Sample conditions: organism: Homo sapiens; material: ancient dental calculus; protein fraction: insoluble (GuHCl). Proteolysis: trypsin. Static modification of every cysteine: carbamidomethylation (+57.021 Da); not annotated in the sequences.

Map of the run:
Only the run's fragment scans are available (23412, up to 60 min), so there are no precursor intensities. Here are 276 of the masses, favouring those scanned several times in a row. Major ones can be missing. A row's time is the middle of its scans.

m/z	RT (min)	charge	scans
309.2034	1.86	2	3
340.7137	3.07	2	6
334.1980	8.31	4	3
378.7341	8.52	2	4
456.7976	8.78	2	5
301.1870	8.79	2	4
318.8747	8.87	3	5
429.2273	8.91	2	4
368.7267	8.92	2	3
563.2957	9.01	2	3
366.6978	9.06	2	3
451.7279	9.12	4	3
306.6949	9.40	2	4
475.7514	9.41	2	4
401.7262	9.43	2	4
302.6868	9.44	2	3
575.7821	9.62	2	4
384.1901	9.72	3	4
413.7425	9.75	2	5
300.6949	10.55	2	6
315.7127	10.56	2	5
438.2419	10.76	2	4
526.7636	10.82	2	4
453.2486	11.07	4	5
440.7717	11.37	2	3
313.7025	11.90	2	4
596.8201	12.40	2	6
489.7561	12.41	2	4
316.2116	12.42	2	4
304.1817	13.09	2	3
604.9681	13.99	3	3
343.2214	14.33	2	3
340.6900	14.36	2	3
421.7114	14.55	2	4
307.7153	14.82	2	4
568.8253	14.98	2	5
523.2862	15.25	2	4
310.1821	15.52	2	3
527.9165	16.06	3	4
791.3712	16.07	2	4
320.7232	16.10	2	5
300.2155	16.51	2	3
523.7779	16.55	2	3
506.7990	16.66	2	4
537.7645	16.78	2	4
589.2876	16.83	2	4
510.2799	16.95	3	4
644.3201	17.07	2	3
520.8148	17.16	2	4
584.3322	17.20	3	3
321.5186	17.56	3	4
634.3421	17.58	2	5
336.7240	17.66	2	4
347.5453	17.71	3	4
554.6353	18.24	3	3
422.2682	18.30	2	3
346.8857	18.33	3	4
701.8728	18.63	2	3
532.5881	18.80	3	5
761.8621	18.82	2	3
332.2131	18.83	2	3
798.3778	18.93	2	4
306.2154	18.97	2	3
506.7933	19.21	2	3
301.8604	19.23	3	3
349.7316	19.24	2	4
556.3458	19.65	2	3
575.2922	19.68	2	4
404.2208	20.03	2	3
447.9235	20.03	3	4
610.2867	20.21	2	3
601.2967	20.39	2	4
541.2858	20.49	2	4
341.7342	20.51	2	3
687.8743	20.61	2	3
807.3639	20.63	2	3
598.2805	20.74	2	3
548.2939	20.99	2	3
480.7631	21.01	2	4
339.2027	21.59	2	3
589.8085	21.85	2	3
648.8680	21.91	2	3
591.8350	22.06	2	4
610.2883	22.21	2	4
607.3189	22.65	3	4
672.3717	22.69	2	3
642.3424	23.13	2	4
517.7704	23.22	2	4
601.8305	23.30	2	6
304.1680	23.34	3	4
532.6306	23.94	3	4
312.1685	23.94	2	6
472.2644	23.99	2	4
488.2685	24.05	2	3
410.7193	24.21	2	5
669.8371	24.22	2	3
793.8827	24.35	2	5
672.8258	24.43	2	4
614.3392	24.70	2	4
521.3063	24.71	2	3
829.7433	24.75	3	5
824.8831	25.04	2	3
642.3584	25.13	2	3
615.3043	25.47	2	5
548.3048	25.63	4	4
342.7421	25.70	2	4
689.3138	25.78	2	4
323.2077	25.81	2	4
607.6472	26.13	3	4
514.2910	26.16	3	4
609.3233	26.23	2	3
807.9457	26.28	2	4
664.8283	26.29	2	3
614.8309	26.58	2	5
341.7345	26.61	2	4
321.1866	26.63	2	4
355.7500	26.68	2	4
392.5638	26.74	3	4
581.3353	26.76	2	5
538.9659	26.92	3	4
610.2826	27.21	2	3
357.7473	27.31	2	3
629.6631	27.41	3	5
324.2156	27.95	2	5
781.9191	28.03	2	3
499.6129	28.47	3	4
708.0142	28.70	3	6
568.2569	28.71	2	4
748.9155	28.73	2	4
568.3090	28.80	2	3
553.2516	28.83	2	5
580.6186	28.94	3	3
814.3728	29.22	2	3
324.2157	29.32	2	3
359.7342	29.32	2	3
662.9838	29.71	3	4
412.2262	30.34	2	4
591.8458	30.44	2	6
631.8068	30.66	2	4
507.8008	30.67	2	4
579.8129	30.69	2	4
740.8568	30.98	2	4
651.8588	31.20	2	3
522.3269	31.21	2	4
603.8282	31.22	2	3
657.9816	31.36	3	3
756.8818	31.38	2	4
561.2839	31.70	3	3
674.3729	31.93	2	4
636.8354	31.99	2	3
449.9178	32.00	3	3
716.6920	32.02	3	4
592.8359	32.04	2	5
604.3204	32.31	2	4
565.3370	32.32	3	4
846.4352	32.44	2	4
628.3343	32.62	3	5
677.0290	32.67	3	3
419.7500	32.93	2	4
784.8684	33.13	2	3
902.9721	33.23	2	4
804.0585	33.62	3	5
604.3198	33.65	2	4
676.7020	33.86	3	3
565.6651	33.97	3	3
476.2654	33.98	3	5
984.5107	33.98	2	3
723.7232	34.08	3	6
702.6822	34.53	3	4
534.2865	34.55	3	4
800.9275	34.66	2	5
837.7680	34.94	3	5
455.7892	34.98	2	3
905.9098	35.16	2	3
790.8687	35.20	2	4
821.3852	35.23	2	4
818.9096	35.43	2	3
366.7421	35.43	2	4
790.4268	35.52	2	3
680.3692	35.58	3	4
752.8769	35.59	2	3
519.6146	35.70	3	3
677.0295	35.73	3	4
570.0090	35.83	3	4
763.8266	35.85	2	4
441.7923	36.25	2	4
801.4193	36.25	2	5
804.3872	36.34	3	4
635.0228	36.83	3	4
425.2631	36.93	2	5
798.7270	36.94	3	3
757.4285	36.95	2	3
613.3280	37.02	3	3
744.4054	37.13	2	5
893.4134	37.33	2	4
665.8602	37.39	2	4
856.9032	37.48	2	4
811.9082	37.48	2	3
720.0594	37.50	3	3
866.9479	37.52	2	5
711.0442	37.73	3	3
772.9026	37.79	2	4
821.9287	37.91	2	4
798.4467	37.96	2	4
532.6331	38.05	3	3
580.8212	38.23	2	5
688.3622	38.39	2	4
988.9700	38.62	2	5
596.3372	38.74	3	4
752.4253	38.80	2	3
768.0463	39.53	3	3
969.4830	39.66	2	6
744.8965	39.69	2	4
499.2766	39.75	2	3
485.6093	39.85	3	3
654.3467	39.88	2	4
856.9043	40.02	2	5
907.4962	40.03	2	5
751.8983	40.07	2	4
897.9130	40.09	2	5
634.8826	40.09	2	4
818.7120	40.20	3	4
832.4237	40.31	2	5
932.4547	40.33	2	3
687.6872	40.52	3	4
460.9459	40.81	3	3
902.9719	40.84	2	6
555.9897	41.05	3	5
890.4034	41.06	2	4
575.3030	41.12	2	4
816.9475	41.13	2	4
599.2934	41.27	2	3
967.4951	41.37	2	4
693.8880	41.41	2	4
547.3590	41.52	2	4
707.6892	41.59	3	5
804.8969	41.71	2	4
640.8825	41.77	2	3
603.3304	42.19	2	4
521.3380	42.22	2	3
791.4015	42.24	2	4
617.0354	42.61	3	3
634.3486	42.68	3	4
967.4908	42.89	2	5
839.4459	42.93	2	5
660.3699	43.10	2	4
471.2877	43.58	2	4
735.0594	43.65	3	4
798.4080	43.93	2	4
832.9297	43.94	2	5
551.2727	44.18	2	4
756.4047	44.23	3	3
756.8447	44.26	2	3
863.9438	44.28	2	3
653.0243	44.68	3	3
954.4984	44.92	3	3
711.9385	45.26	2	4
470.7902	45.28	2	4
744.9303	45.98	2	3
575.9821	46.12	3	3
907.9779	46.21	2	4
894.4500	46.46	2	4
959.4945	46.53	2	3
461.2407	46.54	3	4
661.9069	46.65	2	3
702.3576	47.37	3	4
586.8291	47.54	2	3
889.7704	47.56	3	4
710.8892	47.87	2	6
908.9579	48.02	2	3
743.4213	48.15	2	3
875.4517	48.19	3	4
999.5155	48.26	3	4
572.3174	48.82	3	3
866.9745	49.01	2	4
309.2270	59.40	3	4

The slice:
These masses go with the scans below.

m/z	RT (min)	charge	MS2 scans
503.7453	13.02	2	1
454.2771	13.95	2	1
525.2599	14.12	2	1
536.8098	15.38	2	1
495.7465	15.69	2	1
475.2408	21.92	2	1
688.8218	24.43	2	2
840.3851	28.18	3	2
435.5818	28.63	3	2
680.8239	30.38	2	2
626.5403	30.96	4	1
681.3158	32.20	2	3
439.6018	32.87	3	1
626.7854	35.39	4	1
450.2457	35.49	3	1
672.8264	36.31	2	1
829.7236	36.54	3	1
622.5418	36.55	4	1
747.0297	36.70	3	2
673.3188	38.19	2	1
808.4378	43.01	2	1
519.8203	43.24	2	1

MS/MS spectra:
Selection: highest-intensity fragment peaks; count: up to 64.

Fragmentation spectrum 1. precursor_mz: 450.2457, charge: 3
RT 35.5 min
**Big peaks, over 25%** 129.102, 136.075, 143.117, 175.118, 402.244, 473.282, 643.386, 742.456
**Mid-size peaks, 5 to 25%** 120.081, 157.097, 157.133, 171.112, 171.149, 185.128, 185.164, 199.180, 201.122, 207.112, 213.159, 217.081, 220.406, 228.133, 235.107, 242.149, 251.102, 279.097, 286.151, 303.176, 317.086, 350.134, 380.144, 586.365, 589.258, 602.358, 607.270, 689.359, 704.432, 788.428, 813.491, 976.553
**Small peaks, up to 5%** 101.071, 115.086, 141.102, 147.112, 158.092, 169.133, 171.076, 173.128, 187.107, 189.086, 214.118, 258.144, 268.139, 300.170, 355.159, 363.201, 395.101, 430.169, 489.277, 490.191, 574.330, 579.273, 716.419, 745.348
Rank 1: GVTN[Deamidated]YAVGLAVQR
Probability correct: 0.98
Peak annotations:
101.071 → imm. Q
129.102 → a2+
136.075 → imm. Y
143.117 → internal AV-CO
157.097 → b2+
157.133 → internal LA-CO
158.092 → y1-NH3+
171.112 → internal AV
173.128 → internal VT-CO
175.118 → y1+
185.128 → internal LA
189.086 → internal TN[Deamidated]-CO
201.122 → internal VT
207.112 → internal YA-CO
217.081 → internal TN[Deamidated]
228.133 → internal VQ
235.107 → internal YA
242.149 → internal GLA
251.102 → internal N[Deamidated]Y-CO
258.144 → b3+
279.097 → internal N[Deamidated]Y
286.151 → y2-NH3+
303.176 → y2+
350.134 → internal N[Deamidated]YA
355.159 → b4-H2O+
380.144 → internal TN[Deamidated]Y
402.244 → y3+
473.282 → y4+
579.273 → a6+
586.365 → y5+
589.258 → b6-H2O+
607.270 → b6+
643.386 → y6+
742.456 → y7+
745.348 → b8-H2O+
813.491 → y8+
976.553 → y9+

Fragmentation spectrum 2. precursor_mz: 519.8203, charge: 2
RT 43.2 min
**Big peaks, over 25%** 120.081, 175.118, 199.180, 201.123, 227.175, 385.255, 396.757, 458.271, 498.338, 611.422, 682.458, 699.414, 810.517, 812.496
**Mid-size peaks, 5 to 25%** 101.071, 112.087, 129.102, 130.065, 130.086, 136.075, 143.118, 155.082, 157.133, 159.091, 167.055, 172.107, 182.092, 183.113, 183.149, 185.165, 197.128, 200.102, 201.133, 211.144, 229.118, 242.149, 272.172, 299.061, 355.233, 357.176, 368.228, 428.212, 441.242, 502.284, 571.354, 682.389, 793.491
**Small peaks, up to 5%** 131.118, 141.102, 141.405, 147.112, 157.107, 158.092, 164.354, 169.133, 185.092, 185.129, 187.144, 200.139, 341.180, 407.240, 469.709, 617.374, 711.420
Rank 1: DIQAILPLR
Probability correct: 0.95
Peak annotations:
101.071 → imm. Q
112.087 → imm. R-NH3
157.107 → y1-H2O+
157.133 → internal AI-CO
158.092 → y1-NH3+
172.107 → internal QA-CO
175.118 → y1+
183.149 → internal LP-CO
185.129 → internal AI
199.180 → internal IL-CO
200.102 → internal QA
201.123 → a2+
211.144 → internal LP
227.175 → internal IL
229.118 → b2+
242.149 → internal IQ
357.176 → b3+
368.228 → y3-NH3+
385.255 → y3+
428.212 → b4+
498.338 → y4+
611.422 → y5+
682.458 → y6+
793.491 → y7-NH3+
810.517 → y7+

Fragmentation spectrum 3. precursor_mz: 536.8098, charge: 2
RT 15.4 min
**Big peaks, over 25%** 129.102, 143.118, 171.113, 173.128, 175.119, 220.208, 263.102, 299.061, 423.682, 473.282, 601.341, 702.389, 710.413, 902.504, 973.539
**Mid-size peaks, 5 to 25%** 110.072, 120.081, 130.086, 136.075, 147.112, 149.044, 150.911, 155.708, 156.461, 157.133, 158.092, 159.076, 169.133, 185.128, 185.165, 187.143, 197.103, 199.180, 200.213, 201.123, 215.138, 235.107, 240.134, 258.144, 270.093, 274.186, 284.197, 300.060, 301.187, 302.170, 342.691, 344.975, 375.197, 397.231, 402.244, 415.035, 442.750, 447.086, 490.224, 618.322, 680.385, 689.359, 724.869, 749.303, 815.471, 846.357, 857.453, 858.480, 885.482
Rank 1: VASLTQAQVR
Probability correct: 0.99
Peak annotations:
143.118 → a2+
158.092 → y1-NH3+
159.076 → internal AS
171.113 → b2+
173.128 → internal SL-CO
175.119 → y1+
187.143 → internal LT-CO
201.123 → internal SL
215.138 → internal LT
240.134 → b3-H2O+
258.144 → b3+
274.186 → y2+
302.170 → internal SLT
342.691 → y6-H2O++
402.244 → y3+
442.750 → y8-H2O++
473.282 → y4+
601.341 → y5+
702.389 → y6+
815.471 → y7+
885.482 → y8-NH3+
902.504 → y8+
973.539 → y9+

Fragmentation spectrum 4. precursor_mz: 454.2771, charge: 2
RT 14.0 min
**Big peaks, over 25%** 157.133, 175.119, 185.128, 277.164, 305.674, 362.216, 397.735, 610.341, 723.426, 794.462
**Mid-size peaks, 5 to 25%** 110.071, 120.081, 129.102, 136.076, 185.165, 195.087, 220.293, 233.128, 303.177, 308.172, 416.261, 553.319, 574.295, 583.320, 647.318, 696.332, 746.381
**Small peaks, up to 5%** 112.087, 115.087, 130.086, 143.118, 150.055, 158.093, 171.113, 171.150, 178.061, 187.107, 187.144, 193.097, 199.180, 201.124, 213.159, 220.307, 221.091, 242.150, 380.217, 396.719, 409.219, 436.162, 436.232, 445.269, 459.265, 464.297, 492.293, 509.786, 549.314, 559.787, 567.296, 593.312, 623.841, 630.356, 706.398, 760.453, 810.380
Rank 1: IAIGHIQR
Probability correct: 0.99
Peak annotations:
110.071 → imm. H
112.087 → imm. R-NH3
143.118 → internal IG-CO
157.133 → a2+
158.093 → y1-NH3+
171.113 → internal IG
175.119 → y1+
185.128 → b2+
195.087 → internal GH
242.150 → internal IQ
277.164 → y4++
303.177 → y2+
305.674 → y5++
308.172 → internal IGH
362.216 → y6++
397.735 → y7++
416.261 → y3+
436.232 → internal GHIQ
445.269 → precursor-H2O++
464.297 → a5+
492.293 → b5+
553.319 → y4+
593.312 → y5-NH3+
610.341 → y5+
706.398 → y6-NH3+
723.426 → y6+
794.462 → y7+

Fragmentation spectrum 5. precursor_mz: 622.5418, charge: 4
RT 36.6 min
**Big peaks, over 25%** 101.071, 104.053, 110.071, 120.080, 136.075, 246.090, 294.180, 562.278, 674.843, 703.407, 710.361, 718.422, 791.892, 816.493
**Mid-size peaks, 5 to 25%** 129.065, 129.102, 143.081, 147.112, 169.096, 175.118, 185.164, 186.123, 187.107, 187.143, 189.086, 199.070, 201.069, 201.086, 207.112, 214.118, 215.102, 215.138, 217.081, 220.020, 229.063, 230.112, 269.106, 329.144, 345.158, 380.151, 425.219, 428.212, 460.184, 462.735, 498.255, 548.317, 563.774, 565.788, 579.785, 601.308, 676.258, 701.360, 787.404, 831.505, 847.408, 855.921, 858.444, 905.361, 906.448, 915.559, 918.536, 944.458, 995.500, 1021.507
Rank 1: MNVDTDTQYAFTRPVADHMFK
Probability correct: 0.99
Peak annotations:
101.071 → imm. Q
104.053 → imm. M
110.071 → imm. H
120.080 → imm. F
129.102 → y1-H2O+
136.075 → imm. Y
147.112 → y1+
186.123 → internal NV-CO
187.107 → internal VD-CO
189.086 → internal DT-CO
199.070 → internal DT-H2O
214.118 → internal NV
215.102 → internal VD
217.081 → internal DT
229.063 → b2-NH3+
230.112 → internal TQ
246.090 → b2+
269.106 → internal HM
294.180 → y2+
329.144 → internal NVD
345.158 → b3+
425.219 → y3+
460.184 → b4+
562.278 → y4+
601.308 → y10++
674.843 → y11++
676.258 → b6+
701.360 → y12-H2O++
710.361 → y12++
791.892 → y13++
847.408 → y7+
855.921 → y14++
905.361 → b8+
906.448 → y15++
944.458 → y8+

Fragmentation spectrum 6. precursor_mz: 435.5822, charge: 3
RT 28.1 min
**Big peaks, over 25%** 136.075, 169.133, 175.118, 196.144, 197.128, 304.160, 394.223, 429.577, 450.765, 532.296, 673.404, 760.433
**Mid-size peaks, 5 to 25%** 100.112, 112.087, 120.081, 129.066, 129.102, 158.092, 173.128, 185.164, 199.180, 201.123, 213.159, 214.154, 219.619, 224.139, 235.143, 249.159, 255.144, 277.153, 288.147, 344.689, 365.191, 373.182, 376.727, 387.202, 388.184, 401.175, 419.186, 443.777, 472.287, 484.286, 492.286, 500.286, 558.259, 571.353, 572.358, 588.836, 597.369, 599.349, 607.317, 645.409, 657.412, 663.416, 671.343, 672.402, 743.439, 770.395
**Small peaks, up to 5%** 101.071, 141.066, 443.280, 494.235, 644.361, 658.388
Rank 1: QLYLVIRN[Deamidated]ER
Probability correct: 0.99
Peak annotations:
101.071 → a1+
112.087 → imm. R-NH3
136.075 → imm. Y
158.092 → y1-NH3+
175.118 → y1+
185.164 → internal LV-CO
213.159 → internal LV
214.154 → a2+
224.139 → b2-H2O+
249.159 → internal LY-CO
277.153 → internal LY
288.147 → y4++
304.160 → y2+
344.689 → y5++
387.202 → b3-H2O+
388.184 → b3-NH3+
394.223 → y6++
401.175 → y3-H2O+
419.186 → y3+
429.577 → precursor-H2O+++
443.777 → b7++
450.765 → y7++
484.286 → internal VIRN[Deamidated]
492.286 → b8-H2O++
500.286 → b4-H2O+
532.296 → y8++
558.259 → y4-NH3+
588.836 → y9++
599.349 → b5-H2O+
671.343 → y5-NH3+

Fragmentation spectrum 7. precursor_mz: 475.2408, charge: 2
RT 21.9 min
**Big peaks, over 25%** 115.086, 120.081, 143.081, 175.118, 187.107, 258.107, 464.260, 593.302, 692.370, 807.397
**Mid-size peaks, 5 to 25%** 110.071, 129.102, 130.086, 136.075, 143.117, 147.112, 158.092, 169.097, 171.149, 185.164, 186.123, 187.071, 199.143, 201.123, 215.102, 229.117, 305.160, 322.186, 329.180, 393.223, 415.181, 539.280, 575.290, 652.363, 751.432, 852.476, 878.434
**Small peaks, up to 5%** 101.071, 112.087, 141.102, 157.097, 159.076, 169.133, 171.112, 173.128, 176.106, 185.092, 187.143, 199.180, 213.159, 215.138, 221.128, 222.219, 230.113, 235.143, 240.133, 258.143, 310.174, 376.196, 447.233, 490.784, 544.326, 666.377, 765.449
Rank 1: AADVEAAFR
Probability correct: 0.99
Peak annotations:
112.087 → imm. R-NH3
115.086 → a2+
120.081 → imm. F
143.081 → b2+
158.092 → y1-NH3+
159.076 → internal AD-CO
175.118 → y1+
187.071 → internal AD
187.107 → internal DV-CO
201.123 → internal VE-CO
215.102 → internal DV
229.117 → internal VE
230.113 → a3+
258.107 → b3+
305.160 → y2-NH3+
322.186 → y2+
376.196 → y3-NH3+
393.223 → y3+
415.181 → internal ADVE
447.233 → y4-NH3+
464.260 → y4+
575.290 → y5-H2O+
593.302 → y5+
692.370 → y6+
807.397 → y7+
878.434 → y8+

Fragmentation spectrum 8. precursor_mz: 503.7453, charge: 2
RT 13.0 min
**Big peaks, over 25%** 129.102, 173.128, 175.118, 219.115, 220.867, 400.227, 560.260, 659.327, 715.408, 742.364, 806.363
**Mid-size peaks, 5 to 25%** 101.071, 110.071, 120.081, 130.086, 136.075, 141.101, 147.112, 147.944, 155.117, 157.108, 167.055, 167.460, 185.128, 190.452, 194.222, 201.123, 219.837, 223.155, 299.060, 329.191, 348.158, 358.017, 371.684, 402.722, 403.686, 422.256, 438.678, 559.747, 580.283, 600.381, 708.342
Rank 1: TVM[Oxidation]VCAPGR
Probability correct: 0.99
Peak annotations:
157.108 → y1-H2O+
173.128 → a2+
175.118 → y1+
201.123 → b2+
329.191 → y3+
348.158 → b3+
371.684 → y7-CH4SO++
400.227 → y4+
403.686 → y7++
560.260 → y5+
659.327 → y6+
742.364 → y7-CH4SO+
806.363 → y7+

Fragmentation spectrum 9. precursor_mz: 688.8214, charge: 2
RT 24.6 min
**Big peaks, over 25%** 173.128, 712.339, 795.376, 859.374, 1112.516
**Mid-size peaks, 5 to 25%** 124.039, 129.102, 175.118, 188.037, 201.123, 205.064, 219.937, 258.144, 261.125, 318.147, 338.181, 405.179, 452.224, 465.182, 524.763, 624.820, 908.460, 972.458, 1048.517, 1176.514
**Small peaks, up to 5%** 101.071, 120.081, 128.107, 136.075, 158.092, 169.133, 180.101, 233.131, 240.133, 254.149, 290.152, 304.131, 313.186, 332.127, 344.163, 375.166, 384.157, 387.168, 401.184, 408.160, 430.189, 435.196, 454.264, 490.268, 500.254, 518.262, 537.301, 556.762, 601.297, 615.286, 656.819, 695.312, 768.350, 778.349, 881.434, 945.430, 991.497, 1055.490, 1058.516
Rank 1: TVGM[Oxidation]IM[Oxidation]PYNYR
Probability correct: 0.99
Peak annotations:
136.075 → imm. Y
158.092 → y1-NH3+
173.128 → a2+
175.118 → y1+
201.123 → b2+
205.064 → internal GM[Oxidation]
233.131 → internal M[Oxidation]I-CO
240.133 → b3-H2O+
258.144 → b3+
261.125 → internal M[Oxidation]I
304.131 → internal VGM[Oxidation]
318.147 → internal GM[Oxidation]I
338.181 → y2+
375.166 → internal PYN
387.168 → b4-H2O+
405.179 → b4+
408.160 → internal M[Oxidation]IM[Oxidation]
430.189 → y6++
435.196 → y3-NH3+
452.224 → y3+
454.264 → b5-CH4SO+
465.182 → internal GM[Oxidation]IM[Oxidation]
490.268 → a5+
500.254 → b5-H2O+
518.262 → b5+
601.297 → b6-CH4SO+
615.286 → y4+
656.819 → precursor-CH4SO++
695.312 → y5-NH3+
712.339 → y5+
795.376 → y6-CH4SO+
859.374 → y6+
908.460 → y7-CH4SO+
972.458 → y7+
1055.490 → y8-CH4SO+
1112.516 → y9-CH4SO+
1176.514 → y9+

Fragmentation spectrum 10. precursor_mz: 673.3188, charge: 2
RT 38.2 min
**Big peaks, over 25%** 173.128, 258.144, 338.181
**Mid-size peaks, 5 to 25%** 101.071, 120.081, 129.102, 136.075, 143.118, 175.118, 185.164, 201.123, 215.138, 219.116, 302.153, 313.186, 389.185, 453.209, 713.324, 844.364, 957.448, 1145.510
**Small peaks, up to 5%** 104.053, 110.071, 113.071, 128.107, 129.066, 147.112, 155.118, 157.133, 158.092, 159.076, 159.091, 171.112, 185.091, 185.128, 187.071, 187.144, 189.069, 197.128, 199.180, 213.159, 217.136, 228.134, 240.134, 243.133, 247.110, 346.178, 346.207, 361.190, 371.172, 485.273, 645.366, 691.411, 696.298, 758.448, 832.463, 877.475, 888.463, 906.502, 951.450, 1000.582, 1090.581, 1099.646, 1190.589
Compared with scan 9, this peptide measures about 31.01 Da lighter. Shared peaks include that scan's b2+, b3+, y1+ and y2+. Moved by the same mass: scan 9's y9+ to 1145.510.
Rank 1: TVGMIMPYN[Deamidated]YR
Probability correct: 0.99
Peak annotations:
104.053 → imm. M
136.075 → imm. Y
158.092 → y1-NH3+
173.128 → a2+
175.118 → y1+
189.069 → internal GM
201.123 → b2+
240.134 → b3-H2O+
258.144 → b3+
302.153 → internal GMI
338.181 → y2+
361.190 → a4+
371.172 → b4-H2O+
389.185 → b4+
453.209 → y3+
696.298 → y5-NH3+
713.324 → y5+
844.364 → y6+
957.448 → y7+
1145.510 → y9+

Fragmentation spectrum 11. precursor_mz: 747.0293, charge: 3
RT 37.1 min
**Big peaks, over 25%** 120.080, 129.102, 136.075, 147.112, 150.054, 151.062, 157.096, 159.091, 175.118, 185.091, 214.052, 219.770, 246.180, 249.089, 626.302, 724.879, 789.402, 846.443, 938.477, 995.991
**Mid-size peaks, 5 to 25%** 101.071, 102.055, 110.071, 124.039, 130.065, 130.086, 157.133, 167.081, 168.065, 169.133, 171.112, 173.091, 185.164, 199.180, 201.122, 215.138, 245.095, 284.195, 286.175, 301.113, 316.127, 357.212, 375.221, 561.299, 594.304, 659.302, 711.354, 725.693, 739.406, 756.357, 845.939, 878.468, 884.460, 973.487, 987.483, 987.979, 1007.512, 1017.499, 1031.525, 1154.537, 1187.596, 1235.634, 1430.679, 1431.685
Rank 1: TM[Oxidation]DGQIEGRPTAEYLWEVK
Probability correct: 0.99
Peak annotations:
101.071 → imm. Q
102.055 → imm. E
129.102 → y1-H2O+
130.086 → y1-NH3+
136.075 → imm. Y
147.112 → y1+
159.091 → imm. W
185.091 → b2-CH4SO+
246.180 → y2+
249.089 → b2+
301.113 → internal DGQ
357.212 → y3-H2O+
375.221 → y3+
561.299 → y4+
724.879 → y12++
725.693 → precursor-CH4SO+++
789.402 → y13++
845.939 → y14++
846.443 → y14++ isotope
938.477 → y16++
987.483 → y17-NH3++
987.979 → y17-NH3++ isotope
995.991 → y17++
1235.634 → y10+

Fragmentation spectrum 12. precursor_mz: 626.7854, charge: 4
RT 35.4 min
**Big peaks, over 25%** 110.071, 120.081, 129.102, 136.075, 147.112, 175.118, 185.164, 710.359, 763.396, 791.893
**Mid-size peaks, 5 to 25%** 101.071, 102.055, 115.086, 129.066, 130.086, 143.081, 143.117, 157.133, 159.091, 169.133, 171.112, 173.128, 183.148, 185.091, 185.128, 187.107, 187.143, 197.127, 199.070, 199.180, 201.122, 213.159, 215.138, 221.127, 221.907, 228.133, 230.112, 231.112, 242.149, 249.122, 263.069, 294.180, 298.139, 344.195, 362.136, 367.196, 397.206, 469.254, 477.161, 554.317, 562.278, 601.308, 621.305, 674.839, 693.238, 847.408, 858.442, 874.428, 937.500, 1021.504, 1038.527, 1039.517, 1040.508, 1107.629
Against scan 5, this peptide measures about 16.97 Da heavier. Recurring here: scan 5's y1+, y2+, y4+, y7+, y10++, y11++, y12++ and y13++. Moved by the same mass: that scan's b2+ to 263.069, b3+ to 362.136, b4+ to 477.161, b6+ to 693.238.
Rank 1: M[Oxidation]N[Deamidated]VDTDTQYAFTRPVADHMFK
Probability correct: 0.99
Peak annotations:
101.071 → imm. Q
110.071 → imm. H
120.081 → imm. F
129.102 → y1-H2O+
130.086 → y1-NH3+
136.075 → imm. Y
147.112 → y1+
199.070 → b2-CH4SO+
263.069 → b2+
294.180 → y2+
298.139 → b3-CH4SO+
362.136 → b3+
477.161 → b4+
562.278 → y4+
601.308 → y10++
674.839 → y11++
693.238 → b6+
710.359 → y12++
791.893 → y13++
847.408 → y7+

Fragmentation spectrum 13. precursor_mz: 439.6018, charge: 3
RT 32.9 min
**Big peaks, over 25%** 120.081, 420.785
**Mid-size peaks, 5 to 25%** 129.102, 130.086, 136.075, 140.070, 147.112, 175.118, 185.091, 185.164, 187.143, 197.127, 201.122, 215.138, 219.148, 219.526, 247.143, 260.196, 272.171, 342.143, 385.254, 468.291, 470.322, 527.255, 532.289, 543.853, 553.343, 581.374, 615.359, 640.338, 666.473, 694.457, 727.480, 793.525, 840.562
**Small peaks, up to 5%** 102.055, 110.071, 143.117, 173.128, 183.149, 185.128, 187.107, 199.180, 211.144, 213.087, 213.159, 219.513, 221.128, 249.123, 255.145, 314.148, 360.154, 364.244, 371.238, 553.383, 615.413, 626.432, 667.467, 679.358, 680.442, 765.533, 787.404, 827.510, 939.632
Rank 1: ETFVLTRPLIK
Probability correct: 0.99
Peak annotations:
102.055 → a1+
120.081 → imm. F
129.102 → y1-H2O+
130.086 → y1-NH3+
147.112 → y1+
183.149 → internal PL-CO
185.164 → internal VL-CO
187.143 → y3++
197.127 → internal LT-H2O
211.144 → internal PL
213.087 → b2-H2O+
213.159 → internal VL
215.138 → internal LT
219.148 → internal FV-CO
221.128 → internal TF-CO
247.143 → internal FV
249.123 → internal TF
260.196 → y2+
360.154 → b3-H2O+
364.244 → y6++
371.238 → internal LTR
420.785 → y7++
468.291 → internal LTRP
470.322 → y8++
543.853 → y9++
626.432 → y5+
727.480 → y6+
840.562 → y7+
939.632 → y8+
Likely co-fragmented peptide: RPTGDLFM[Oxidation]LPR, 3+, precursor 440.24. Ions: y1+ 175.118, y2+ 272.171, y3+ 385.254, b5+ 527.255, y4+ 532.289, b6+ 640.338, y5+ 679.358, b7+ 787.404

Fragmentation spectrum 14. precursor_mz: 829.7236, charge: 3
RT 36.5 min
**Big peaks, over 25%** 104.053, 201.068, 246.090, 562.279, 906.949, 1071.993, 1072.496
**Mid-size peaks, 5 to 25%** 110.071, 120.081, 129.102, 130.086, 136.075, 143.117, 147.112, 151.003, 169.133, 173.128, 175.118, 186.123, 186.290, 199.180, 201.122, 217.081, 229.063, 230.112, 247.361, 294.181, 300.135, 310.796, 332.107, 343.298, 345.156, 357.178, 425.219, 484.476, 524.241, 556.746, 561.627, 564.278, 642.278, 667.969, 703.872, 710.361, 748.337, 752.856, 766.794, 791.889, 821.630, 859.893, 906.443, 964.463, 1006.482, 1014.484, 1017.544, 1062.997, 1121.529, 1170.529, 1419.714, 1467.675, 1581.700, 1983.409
The same neutral mass as scan 5, in a different charge state and at about the same time. Shared peaks include scan 5's b3+, y1+, y2+, y3+, y4+, y12++, y13++ and y15++.
Rank 1: MNVDTDTQYAFTRPVADHMFK
Probability correct: 0.99
Peak annotations:
104.053 → imm. M
110.071 → imm. H
120.081 → imm. F
129.102 → y1-H2O+
130.086 → y1-NH3+
136.075 → imm. Y
147.112 → y1+
217.081 → internal DT
229.063 → b2-NH3+
230.112 → internal TQ
246.090 → b2+
294.181 → y2+
332.107 → internal DTD
345.156 → b3+
425.219 → y3+
562.279 → y4+
710.361 → y12++
748.337 → y6+
791.889 → y13++
906.443 → y15++
906.949 → y15++ isotope
1014.484 → y17++
1062.997 → y18-H2O++
1071.993 → y18++
1072.496 → y18++ isotope
1121.529 → y19++
1419.714 → y12+

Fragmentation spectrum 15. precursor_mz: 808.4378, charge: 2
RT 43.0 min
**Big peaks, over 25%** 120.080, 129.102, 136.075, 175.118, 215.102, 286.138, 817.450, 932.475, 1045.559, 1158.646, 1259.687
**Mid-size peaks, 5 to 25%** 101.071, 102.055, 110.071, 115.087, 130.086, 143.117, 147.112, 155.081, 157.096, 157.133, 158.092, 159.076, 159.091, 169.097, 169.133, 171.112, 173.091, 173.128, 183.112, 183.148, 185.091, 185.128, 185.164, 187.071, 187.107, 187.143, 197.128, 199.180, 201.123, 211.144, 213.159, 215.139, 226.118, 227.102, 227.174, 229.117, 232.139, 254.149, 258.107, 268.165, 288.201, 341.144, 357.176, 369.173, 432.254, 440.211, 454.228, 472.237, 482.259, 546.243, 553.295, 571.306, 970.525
Rank 1: VDAATLLDGNTLTVGR
Probability correct: 0.99
Peak annotations:
129.102 → internal VG-CO
155.081 → internal AT-H2O
157.096 → internal VG
158.092 → y1-NH3+
159.076 → internal DA-CO
173.091 → internal AT
173.128 → internal TV-CO
175.118 → y1+
183.112 → internal TV-H2O
187.071 → internal DA
187.107 → a2+
187.143 → internal TL-CO
197.128 → internal TL-H2O
199.180 → internal LL-CO
201.123 → internal TV
215.102 → b2+
215.139 → internal TL
227.174 → internal LL
229.117 → internal LD
232.139 → y2+
258.107 → internal DAA
286.138 → b3+
357.176 → b4+
432.254 → y4+
440.211 → b5-H2O+
553.295 → b6-H2O+
571.306 → b6+
817.450 → y8+
932.475 → y9+
1045.559 → y10+
1158.646 → y11+
1259.687 → y12+

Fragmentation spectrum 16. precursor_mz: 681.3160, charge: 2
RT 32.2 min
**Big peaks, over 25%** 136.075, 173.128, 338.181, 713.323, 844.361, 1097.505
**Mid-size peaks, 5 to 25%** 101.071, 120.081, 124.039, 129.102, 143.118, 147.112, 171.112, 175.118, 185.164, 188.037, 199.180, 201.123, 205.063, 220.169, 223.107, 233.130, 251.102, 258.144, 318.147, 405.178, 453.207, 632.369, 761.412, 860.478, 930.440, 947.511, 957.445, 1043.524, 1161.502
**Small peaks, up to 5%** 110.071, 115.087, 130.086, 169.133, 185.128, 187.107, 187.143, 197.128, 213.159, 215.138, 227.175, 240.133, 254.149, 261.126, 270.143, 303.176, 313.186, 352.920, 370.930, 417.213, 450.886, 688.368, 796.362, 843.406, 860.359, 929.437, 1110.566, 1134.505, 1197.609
Against scan 9, the neutral mass is about 15.01 Da lighter. The peaks in common include scan 9's b2+, b3+, b4+, y1+ and y2+. Shifted by that mass: scan 9's y6+ to 844.361, y7+ to 957.445, y9+ to 1161.502.
Rank 1: TVGM[Oxidation]IMPYN[Deamidated]YR
Probability correct: 0.99
Peak annotations:
136.075 → imm. Y
173.128 → a2+
175.118 → y1+
201.123 → b2+
205.063 → internal GM[Oxidation]
233.130 → internal M[Oxidation]I-CO
240.133 → b3-H2O+
258.144 → b3+
261.126 → internal M[Oxidation]I
318.147 → internal GM[Oxidation]I
338.181 → y2+
405.178 → b4+
417.213 → internal VGM[Oxidation]I
453.207 → y3+
713.323 → y5+
844.361 → y6+
957.445 → y7+
1097.505 → y9-CH4SO+
1161.502 → y9+

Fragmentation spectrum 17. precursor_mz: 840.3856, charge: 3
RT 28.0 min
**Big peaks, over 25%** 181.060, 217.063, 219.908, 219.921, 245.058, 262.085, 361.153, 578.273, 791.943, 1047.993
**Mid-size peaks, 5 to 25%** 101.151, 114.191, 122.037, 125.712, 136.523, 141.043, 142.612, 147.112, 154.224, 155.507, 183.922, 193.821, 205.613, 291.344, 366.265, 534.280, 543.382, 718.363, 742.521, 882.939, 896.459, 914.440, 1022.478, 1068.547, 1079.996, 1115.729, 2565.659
Rank 1: M[Oxidation]NVDTDTQYAFTRPVADHM[Oxidation]FK
Probability correct: 0.90
Peak annotations:
147.112 → y1+
245.058 → b2-NH3+
262.085 → b2+
361.153 → b3+
578.273 → y4+
718.363 → y12++
896.459 → y8-CH4SO+
914.440 → y15++
1022.478 → y17++
1047.993 → y18-CH4SO++
1079.996 → y18++

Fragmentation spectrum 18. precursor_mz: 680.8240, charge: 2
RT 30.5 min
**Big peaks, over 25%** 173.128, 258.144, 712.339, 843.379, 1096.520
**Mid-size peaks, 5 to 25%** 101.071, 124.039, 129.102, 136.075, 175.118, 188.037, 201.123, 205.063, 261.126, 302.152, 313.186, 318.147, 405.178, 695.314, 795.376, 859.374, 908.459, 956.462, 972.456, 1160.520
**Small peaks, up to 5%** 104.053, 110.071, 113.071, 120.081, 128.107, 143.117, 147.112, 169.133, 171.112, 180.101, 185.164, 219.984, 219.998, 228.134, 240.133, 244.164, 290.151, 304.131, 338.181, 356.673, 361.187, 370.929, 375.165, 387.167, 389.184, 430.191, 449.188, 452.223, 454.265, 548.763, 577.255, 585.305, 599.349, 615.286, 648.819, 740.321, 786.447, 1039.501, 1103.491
Compared with scan 9, this peptide measures about 15.99 Da lighter. Recurring here: scan 9's y1+, y2+, y3+, y4+, y5+, y6+, y6++ and y7+. Moved by the same mass: scan 9's b4+ to 389.184, y9+ to 1160.520.
Rank 1: TVGMIM[Oxidation]PYNYR
Probability correct: 0.50
Runners-up: TVGM[Oxidation]IMPYNYR [0.45]
Peak annotations for the first candidate:
104.053 → imm. M
136.075 → imm. Y
173.128 → a2+
175.118 → y1+
201.123 → b2+
240.133 → b3-H2O+
258.144 → b3+
261.126 → internal IM[Oxidation]
302.152 → internal GMI
338.181 → y2+
356.673 → y5++
361.187 → a4+
375.165 → internal PYN
389.184 → b4+
430.191 → y6++
449.188 → internal GMIM[Oxidation]
452.223 → y3+
585.305 → b6-CH4SO+
615.286 → y4+
648.819 → precursor-CH4SO++
695.314 → y5-NH3+
712.339 → y5+
795.376 → y6-CH4SO+
859.374 → y6+
908.459 → y7-CH4SO+
972.456 → y7+
1039.501 → y8-CH4SO+
1096.520 → y9-CH4SO+
1103.491 → y8+
1160.520 → y9+

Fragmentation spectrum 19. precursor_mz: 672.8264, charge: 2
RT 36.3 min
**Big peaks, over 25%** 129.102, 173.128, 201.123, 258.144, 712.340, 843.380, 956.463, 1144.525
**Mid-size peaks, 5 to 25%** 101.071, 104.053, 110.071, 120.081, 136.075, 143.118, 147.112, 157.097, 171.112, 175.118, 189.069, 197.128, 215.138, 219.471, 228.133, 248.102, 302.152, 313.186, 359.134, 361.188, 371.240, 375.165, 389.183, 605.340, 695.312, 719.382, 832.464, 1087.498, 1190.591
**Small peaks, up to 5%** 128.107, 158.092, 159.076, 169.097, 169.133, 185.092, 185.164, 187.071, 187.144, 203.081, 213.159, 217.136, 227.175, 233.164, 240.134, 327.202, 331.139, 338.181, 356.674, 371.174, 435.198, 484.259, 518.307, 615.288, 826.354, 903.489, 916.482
Compared with scan 10, this peptide measures about 0.98 Da lighter. The peaks in common include that scan's b2+, b3+, b4+, y1+ and y2+. Shifted by that mass: scan 10's y5+ to 712.340, y6+ to 843.380, y7+ to 956.463, y9+ to 1144.525.
Rank 1: TVGMIMPYNYR
Probability correct: 0.99
Peak annotations:
104.053 → imm. M
129.102 → internal VG-CO
136.075 → imm. Y
157.097 → internal VG
158.092 → y1-NH3+
173.128 → a2+
175.118 → y1+
189.069 → internal GM
201.123 → b2+
240.134 → b3-H2O+
258.144 → b3+
302.152 → internal GMI
338.181 → y2+
356.674 → y5++
361.188 → a4+
371.174 → b4-H2O+
375.165 → internal PYN
389.183 → b4+
435.198 → y3-NH3+
484.259 → b5-H2O+
615.288 → y4+
695.312 → y5-NH3+
712.340 → y5+
826.354 → y6-NH3+
843.380 → y6+
956.463 → y7+
1087.498 → y8+
1144.525 → y9+

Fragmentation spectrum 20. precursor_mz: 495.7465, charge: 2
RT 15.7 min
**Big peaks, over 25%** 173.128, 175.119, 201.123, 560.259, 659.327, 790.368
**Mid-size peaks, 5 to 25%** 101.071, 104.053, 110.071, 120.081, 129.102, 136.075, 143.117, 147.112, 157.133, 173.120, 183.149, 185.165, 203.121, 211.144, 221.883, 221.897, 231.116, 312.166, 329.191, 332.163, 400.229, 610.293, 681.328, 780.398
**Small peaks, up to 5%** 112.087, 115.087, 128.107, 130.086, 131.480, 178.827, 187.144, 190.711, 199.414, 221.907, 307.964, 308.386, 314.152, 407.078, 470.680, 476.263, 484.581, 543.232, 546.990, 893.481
Against scan 8, the neutral mass is about 16.00 Da lighter. Recurring here: that scan's b2+, y1+, y3+, y4+, y5+ and y6+. Shifted by that mass: that scan's b3+ to 332.163, y7+ to 790.368.
Rank 1: TVMVCAPGR
Probability correct: 0.99
Peak annotations:
104.053 → imm. M
112.087 → imm. R-NH3
173.128 → a2+
175.119 → y1+
201.123 → b2+
203.121 → internal VM-CO
231.116 → internal VM
312.166 → y3-NH3+
314.152 → b3-H2O+
329.191 → y3+
332.163 → b3+
400.229 → y4+
543.232 → y5-NH3+
560.259 → y5+
659.327 → y6+
790.368 → y7+

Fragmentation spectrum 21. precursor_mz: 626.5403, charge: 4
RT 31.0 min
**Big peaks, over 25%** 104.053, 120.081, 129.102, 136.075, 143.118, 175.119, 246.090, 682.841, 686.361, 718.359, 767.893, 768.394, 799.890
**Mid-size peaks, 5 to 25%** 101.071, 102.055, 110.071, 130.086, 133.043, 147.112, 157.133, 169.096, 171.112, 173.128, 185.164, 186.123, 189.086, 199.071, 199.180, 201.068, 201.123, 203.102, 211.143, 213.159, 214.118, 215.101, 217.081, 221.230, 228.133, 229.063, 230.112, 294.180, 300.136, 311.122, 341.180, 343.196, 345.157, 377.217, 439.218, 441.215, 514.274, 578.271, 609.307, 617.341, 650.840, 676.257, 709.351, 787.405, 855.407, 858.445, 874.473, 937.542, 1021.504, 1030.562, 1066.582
Compared with scan 17, the neutral mass is about 16.00 Da lighter. The peaks in common include scan 17's y1+, y4+ and y12++. Shifted by that mass: that scan's b2+ to 246.090, b3+ to 345.157.
Rank 1: MNVDTDTQYAFTRPVADHM[Oxidation]FK
Probability correct: 0.99
Peak annotations:
101.071 → imm. Q
104.053 → imm. M
110.071 → imm. H
120.081 → imm. F
129.102 → y1-H2O+
130.086 → y1-NH3+
136.075 → imm. Y
143.118 → internal VA-CO
147.112 → y1+
171.112 → internal VA
186.123 → internal NV-CO
189.086 → internal DT-CO
199.071 → internal DT-H2O
214.118 → internal NV
215.101 → internal VD
217.081 → internal DT
229.063 → b2-NH3+
230.112 → internal TQ
246.090 → b2+
294.180 → y2+
345.157 → b3+
377.217 → y3-CH4SO+
441.215 → y3+
514.274 → y4-CH4SO+
578.271 → y4+
609.307 → y10++
650.840 → y11-CH4SO++
676.257 → b6+
682.841 → y11++
686.361 → y12-CH4SO++
709.351 → y12-H2O++
718.359 → y12++
767.893 → y13-CH4SO++
768.394 → y13-CH4SO++ isotope
799.890 → y13++
855.407 → y14-NH3++

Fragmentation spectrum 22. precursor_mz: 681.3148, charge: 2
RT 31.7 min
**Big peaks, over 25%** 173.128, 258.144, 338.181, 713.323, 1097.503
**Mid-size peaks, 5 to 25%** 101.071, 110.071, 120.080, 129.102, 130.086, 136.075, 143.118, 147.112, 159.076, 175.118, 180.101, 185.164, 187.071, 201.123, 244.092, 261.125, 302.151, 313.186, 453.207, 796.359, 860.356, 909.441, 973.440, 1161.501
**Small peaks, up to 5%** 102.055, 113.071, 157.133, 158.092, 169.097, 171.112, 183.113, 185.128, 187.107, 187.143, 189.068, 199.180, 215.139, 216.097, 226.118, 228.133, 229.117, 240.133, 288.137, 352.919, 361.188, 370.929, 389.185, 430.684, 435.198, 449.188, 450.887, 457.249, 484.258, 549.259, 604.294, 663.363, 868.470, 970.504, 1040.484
Same precursor as scan 16 and at about the same time. A modification may sit on another residue here, which would move the fragments between the two sites. The peaks in common include that scan's b2+, b3+, y1+, y2+, y3+, y5+ and y9+.
Rank 1: TVGMIM[Oxidation]PYN[Deamidated]YR
Probability correct: 0.99
Peak annotations:
136.075 → imm. Y
158.092 → y1-NH3+
173.128 → a2+
175.118 → y1+
183.113 → b2-H2O+
189.068 → internal GM
201.123 → b2+
240.133 → b3-H2O+
258.144 → b3+
261.125 → internal IM[Oxidation]
288.137 → internal VGM
302.151 → internal GMI
338.181 → y2+
361.188 → a4+
389.185 → b4+
430.684 → y6++
435.198 → y3-H2O+
449.188 → internal GMIM[Oxidation]
453.207 → y3+
484.258 → b5-H2O+
713.323 → y5+
796.359 → y6-CH4SO+
860.356 → y6+
909.441 → y7-CH4SO+
973.440 → y7+
1040.484 → y8-CH4SO+
1097.503 → y9-CH4SO+
1161.501 → y9+

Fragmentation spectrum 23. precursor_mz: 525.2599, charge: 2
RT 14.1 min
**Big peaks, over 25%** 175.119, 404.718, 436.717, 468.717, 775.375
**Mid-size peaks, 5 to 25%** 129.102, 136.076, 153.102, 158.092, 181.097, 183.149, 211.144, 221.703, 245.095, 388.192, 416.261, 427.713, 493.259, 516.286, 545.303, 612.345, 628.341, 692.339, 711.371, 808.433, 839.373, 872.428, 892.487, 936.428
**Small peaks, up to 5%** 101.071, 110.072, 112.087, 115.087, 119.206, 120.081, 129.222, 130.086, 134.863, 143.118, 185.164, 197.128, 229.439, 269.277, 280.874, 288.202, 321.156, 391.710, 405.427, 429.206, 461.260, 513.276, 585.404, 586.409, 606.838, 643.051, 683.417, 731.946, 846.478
Rank 1: LPM[Oxidation]M[Oxidation]EQIR
Probability correct: 0.99
Peak annotations:
101.071 → imm. Q
112.087 → imm. R-NH3
158.092 → y1-NH3+
175.119 → y1+
183.149 → a2+
211.144 → b2+
288.202 → y2+
416.261 → y3+
436.717 → y7-CH4SO++
468.717 → y7++
493.259 → precursor-CH4SO++
545.303 → y4+
628.341 → y5-CH4SO+
692.339 → y5+
775.375 → y6-CH4SO+
839.373 → y6+
872.428 → y7-CH4SO+
936.428 → y7+

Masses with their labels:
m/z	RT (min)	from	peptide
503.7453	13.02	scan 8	TVM[Oxidation]VCAPGR
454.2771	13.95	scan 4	IAIGHIQR
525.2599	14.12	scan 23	LPM[Oxidation]M[Oxidation]EQIR
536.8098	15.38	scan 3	VASLTQAQVR
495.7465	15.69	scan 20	TVMVCAPGR
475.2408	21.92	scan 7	AADVEAAFR
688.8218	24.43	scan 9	TVGM[Oxidation]IM[Oxidation]PYNYR
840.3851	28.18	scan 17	M[Oxidation]NVDTDTQYAFTRPVADHM[Oxidation]FK
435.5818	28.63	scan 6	QLYLVIRN[Deamidated]ER
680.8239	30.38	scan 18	TVGMIM[Oxidation]PYNYR (site uncertain)
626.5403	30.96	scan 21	MNVDTDTQYAFTRPVADHM[Oxidation]FK
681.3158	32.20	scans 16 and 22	TVGM[Oxidation]IMPYN[Deamidated]YR
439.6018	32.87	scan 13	ETFVLTRPLIK
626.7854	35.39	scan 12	M[Oxidation]N[Deamidated]VDTDTQYAFTRPVADHMFK
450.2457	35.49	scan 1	GVTN[Deamidated]YAVGLAVQR
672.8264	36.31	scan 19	TVGMIMPYNYR
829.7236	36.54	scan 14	MNVDTDTQYAFTRPVADHMFK
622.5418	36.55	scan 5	MNVDTDTQYAFTRPVADHMFK
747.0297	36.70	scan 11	TM[Oxidation]DGQIEGRPTAEYLWEVK
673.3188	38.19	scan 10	TVGMIMPYN[Deamidated]YR
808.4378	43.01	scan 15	VDAATLLDGNTLTVGR
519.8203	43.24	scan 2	DIQAILPLR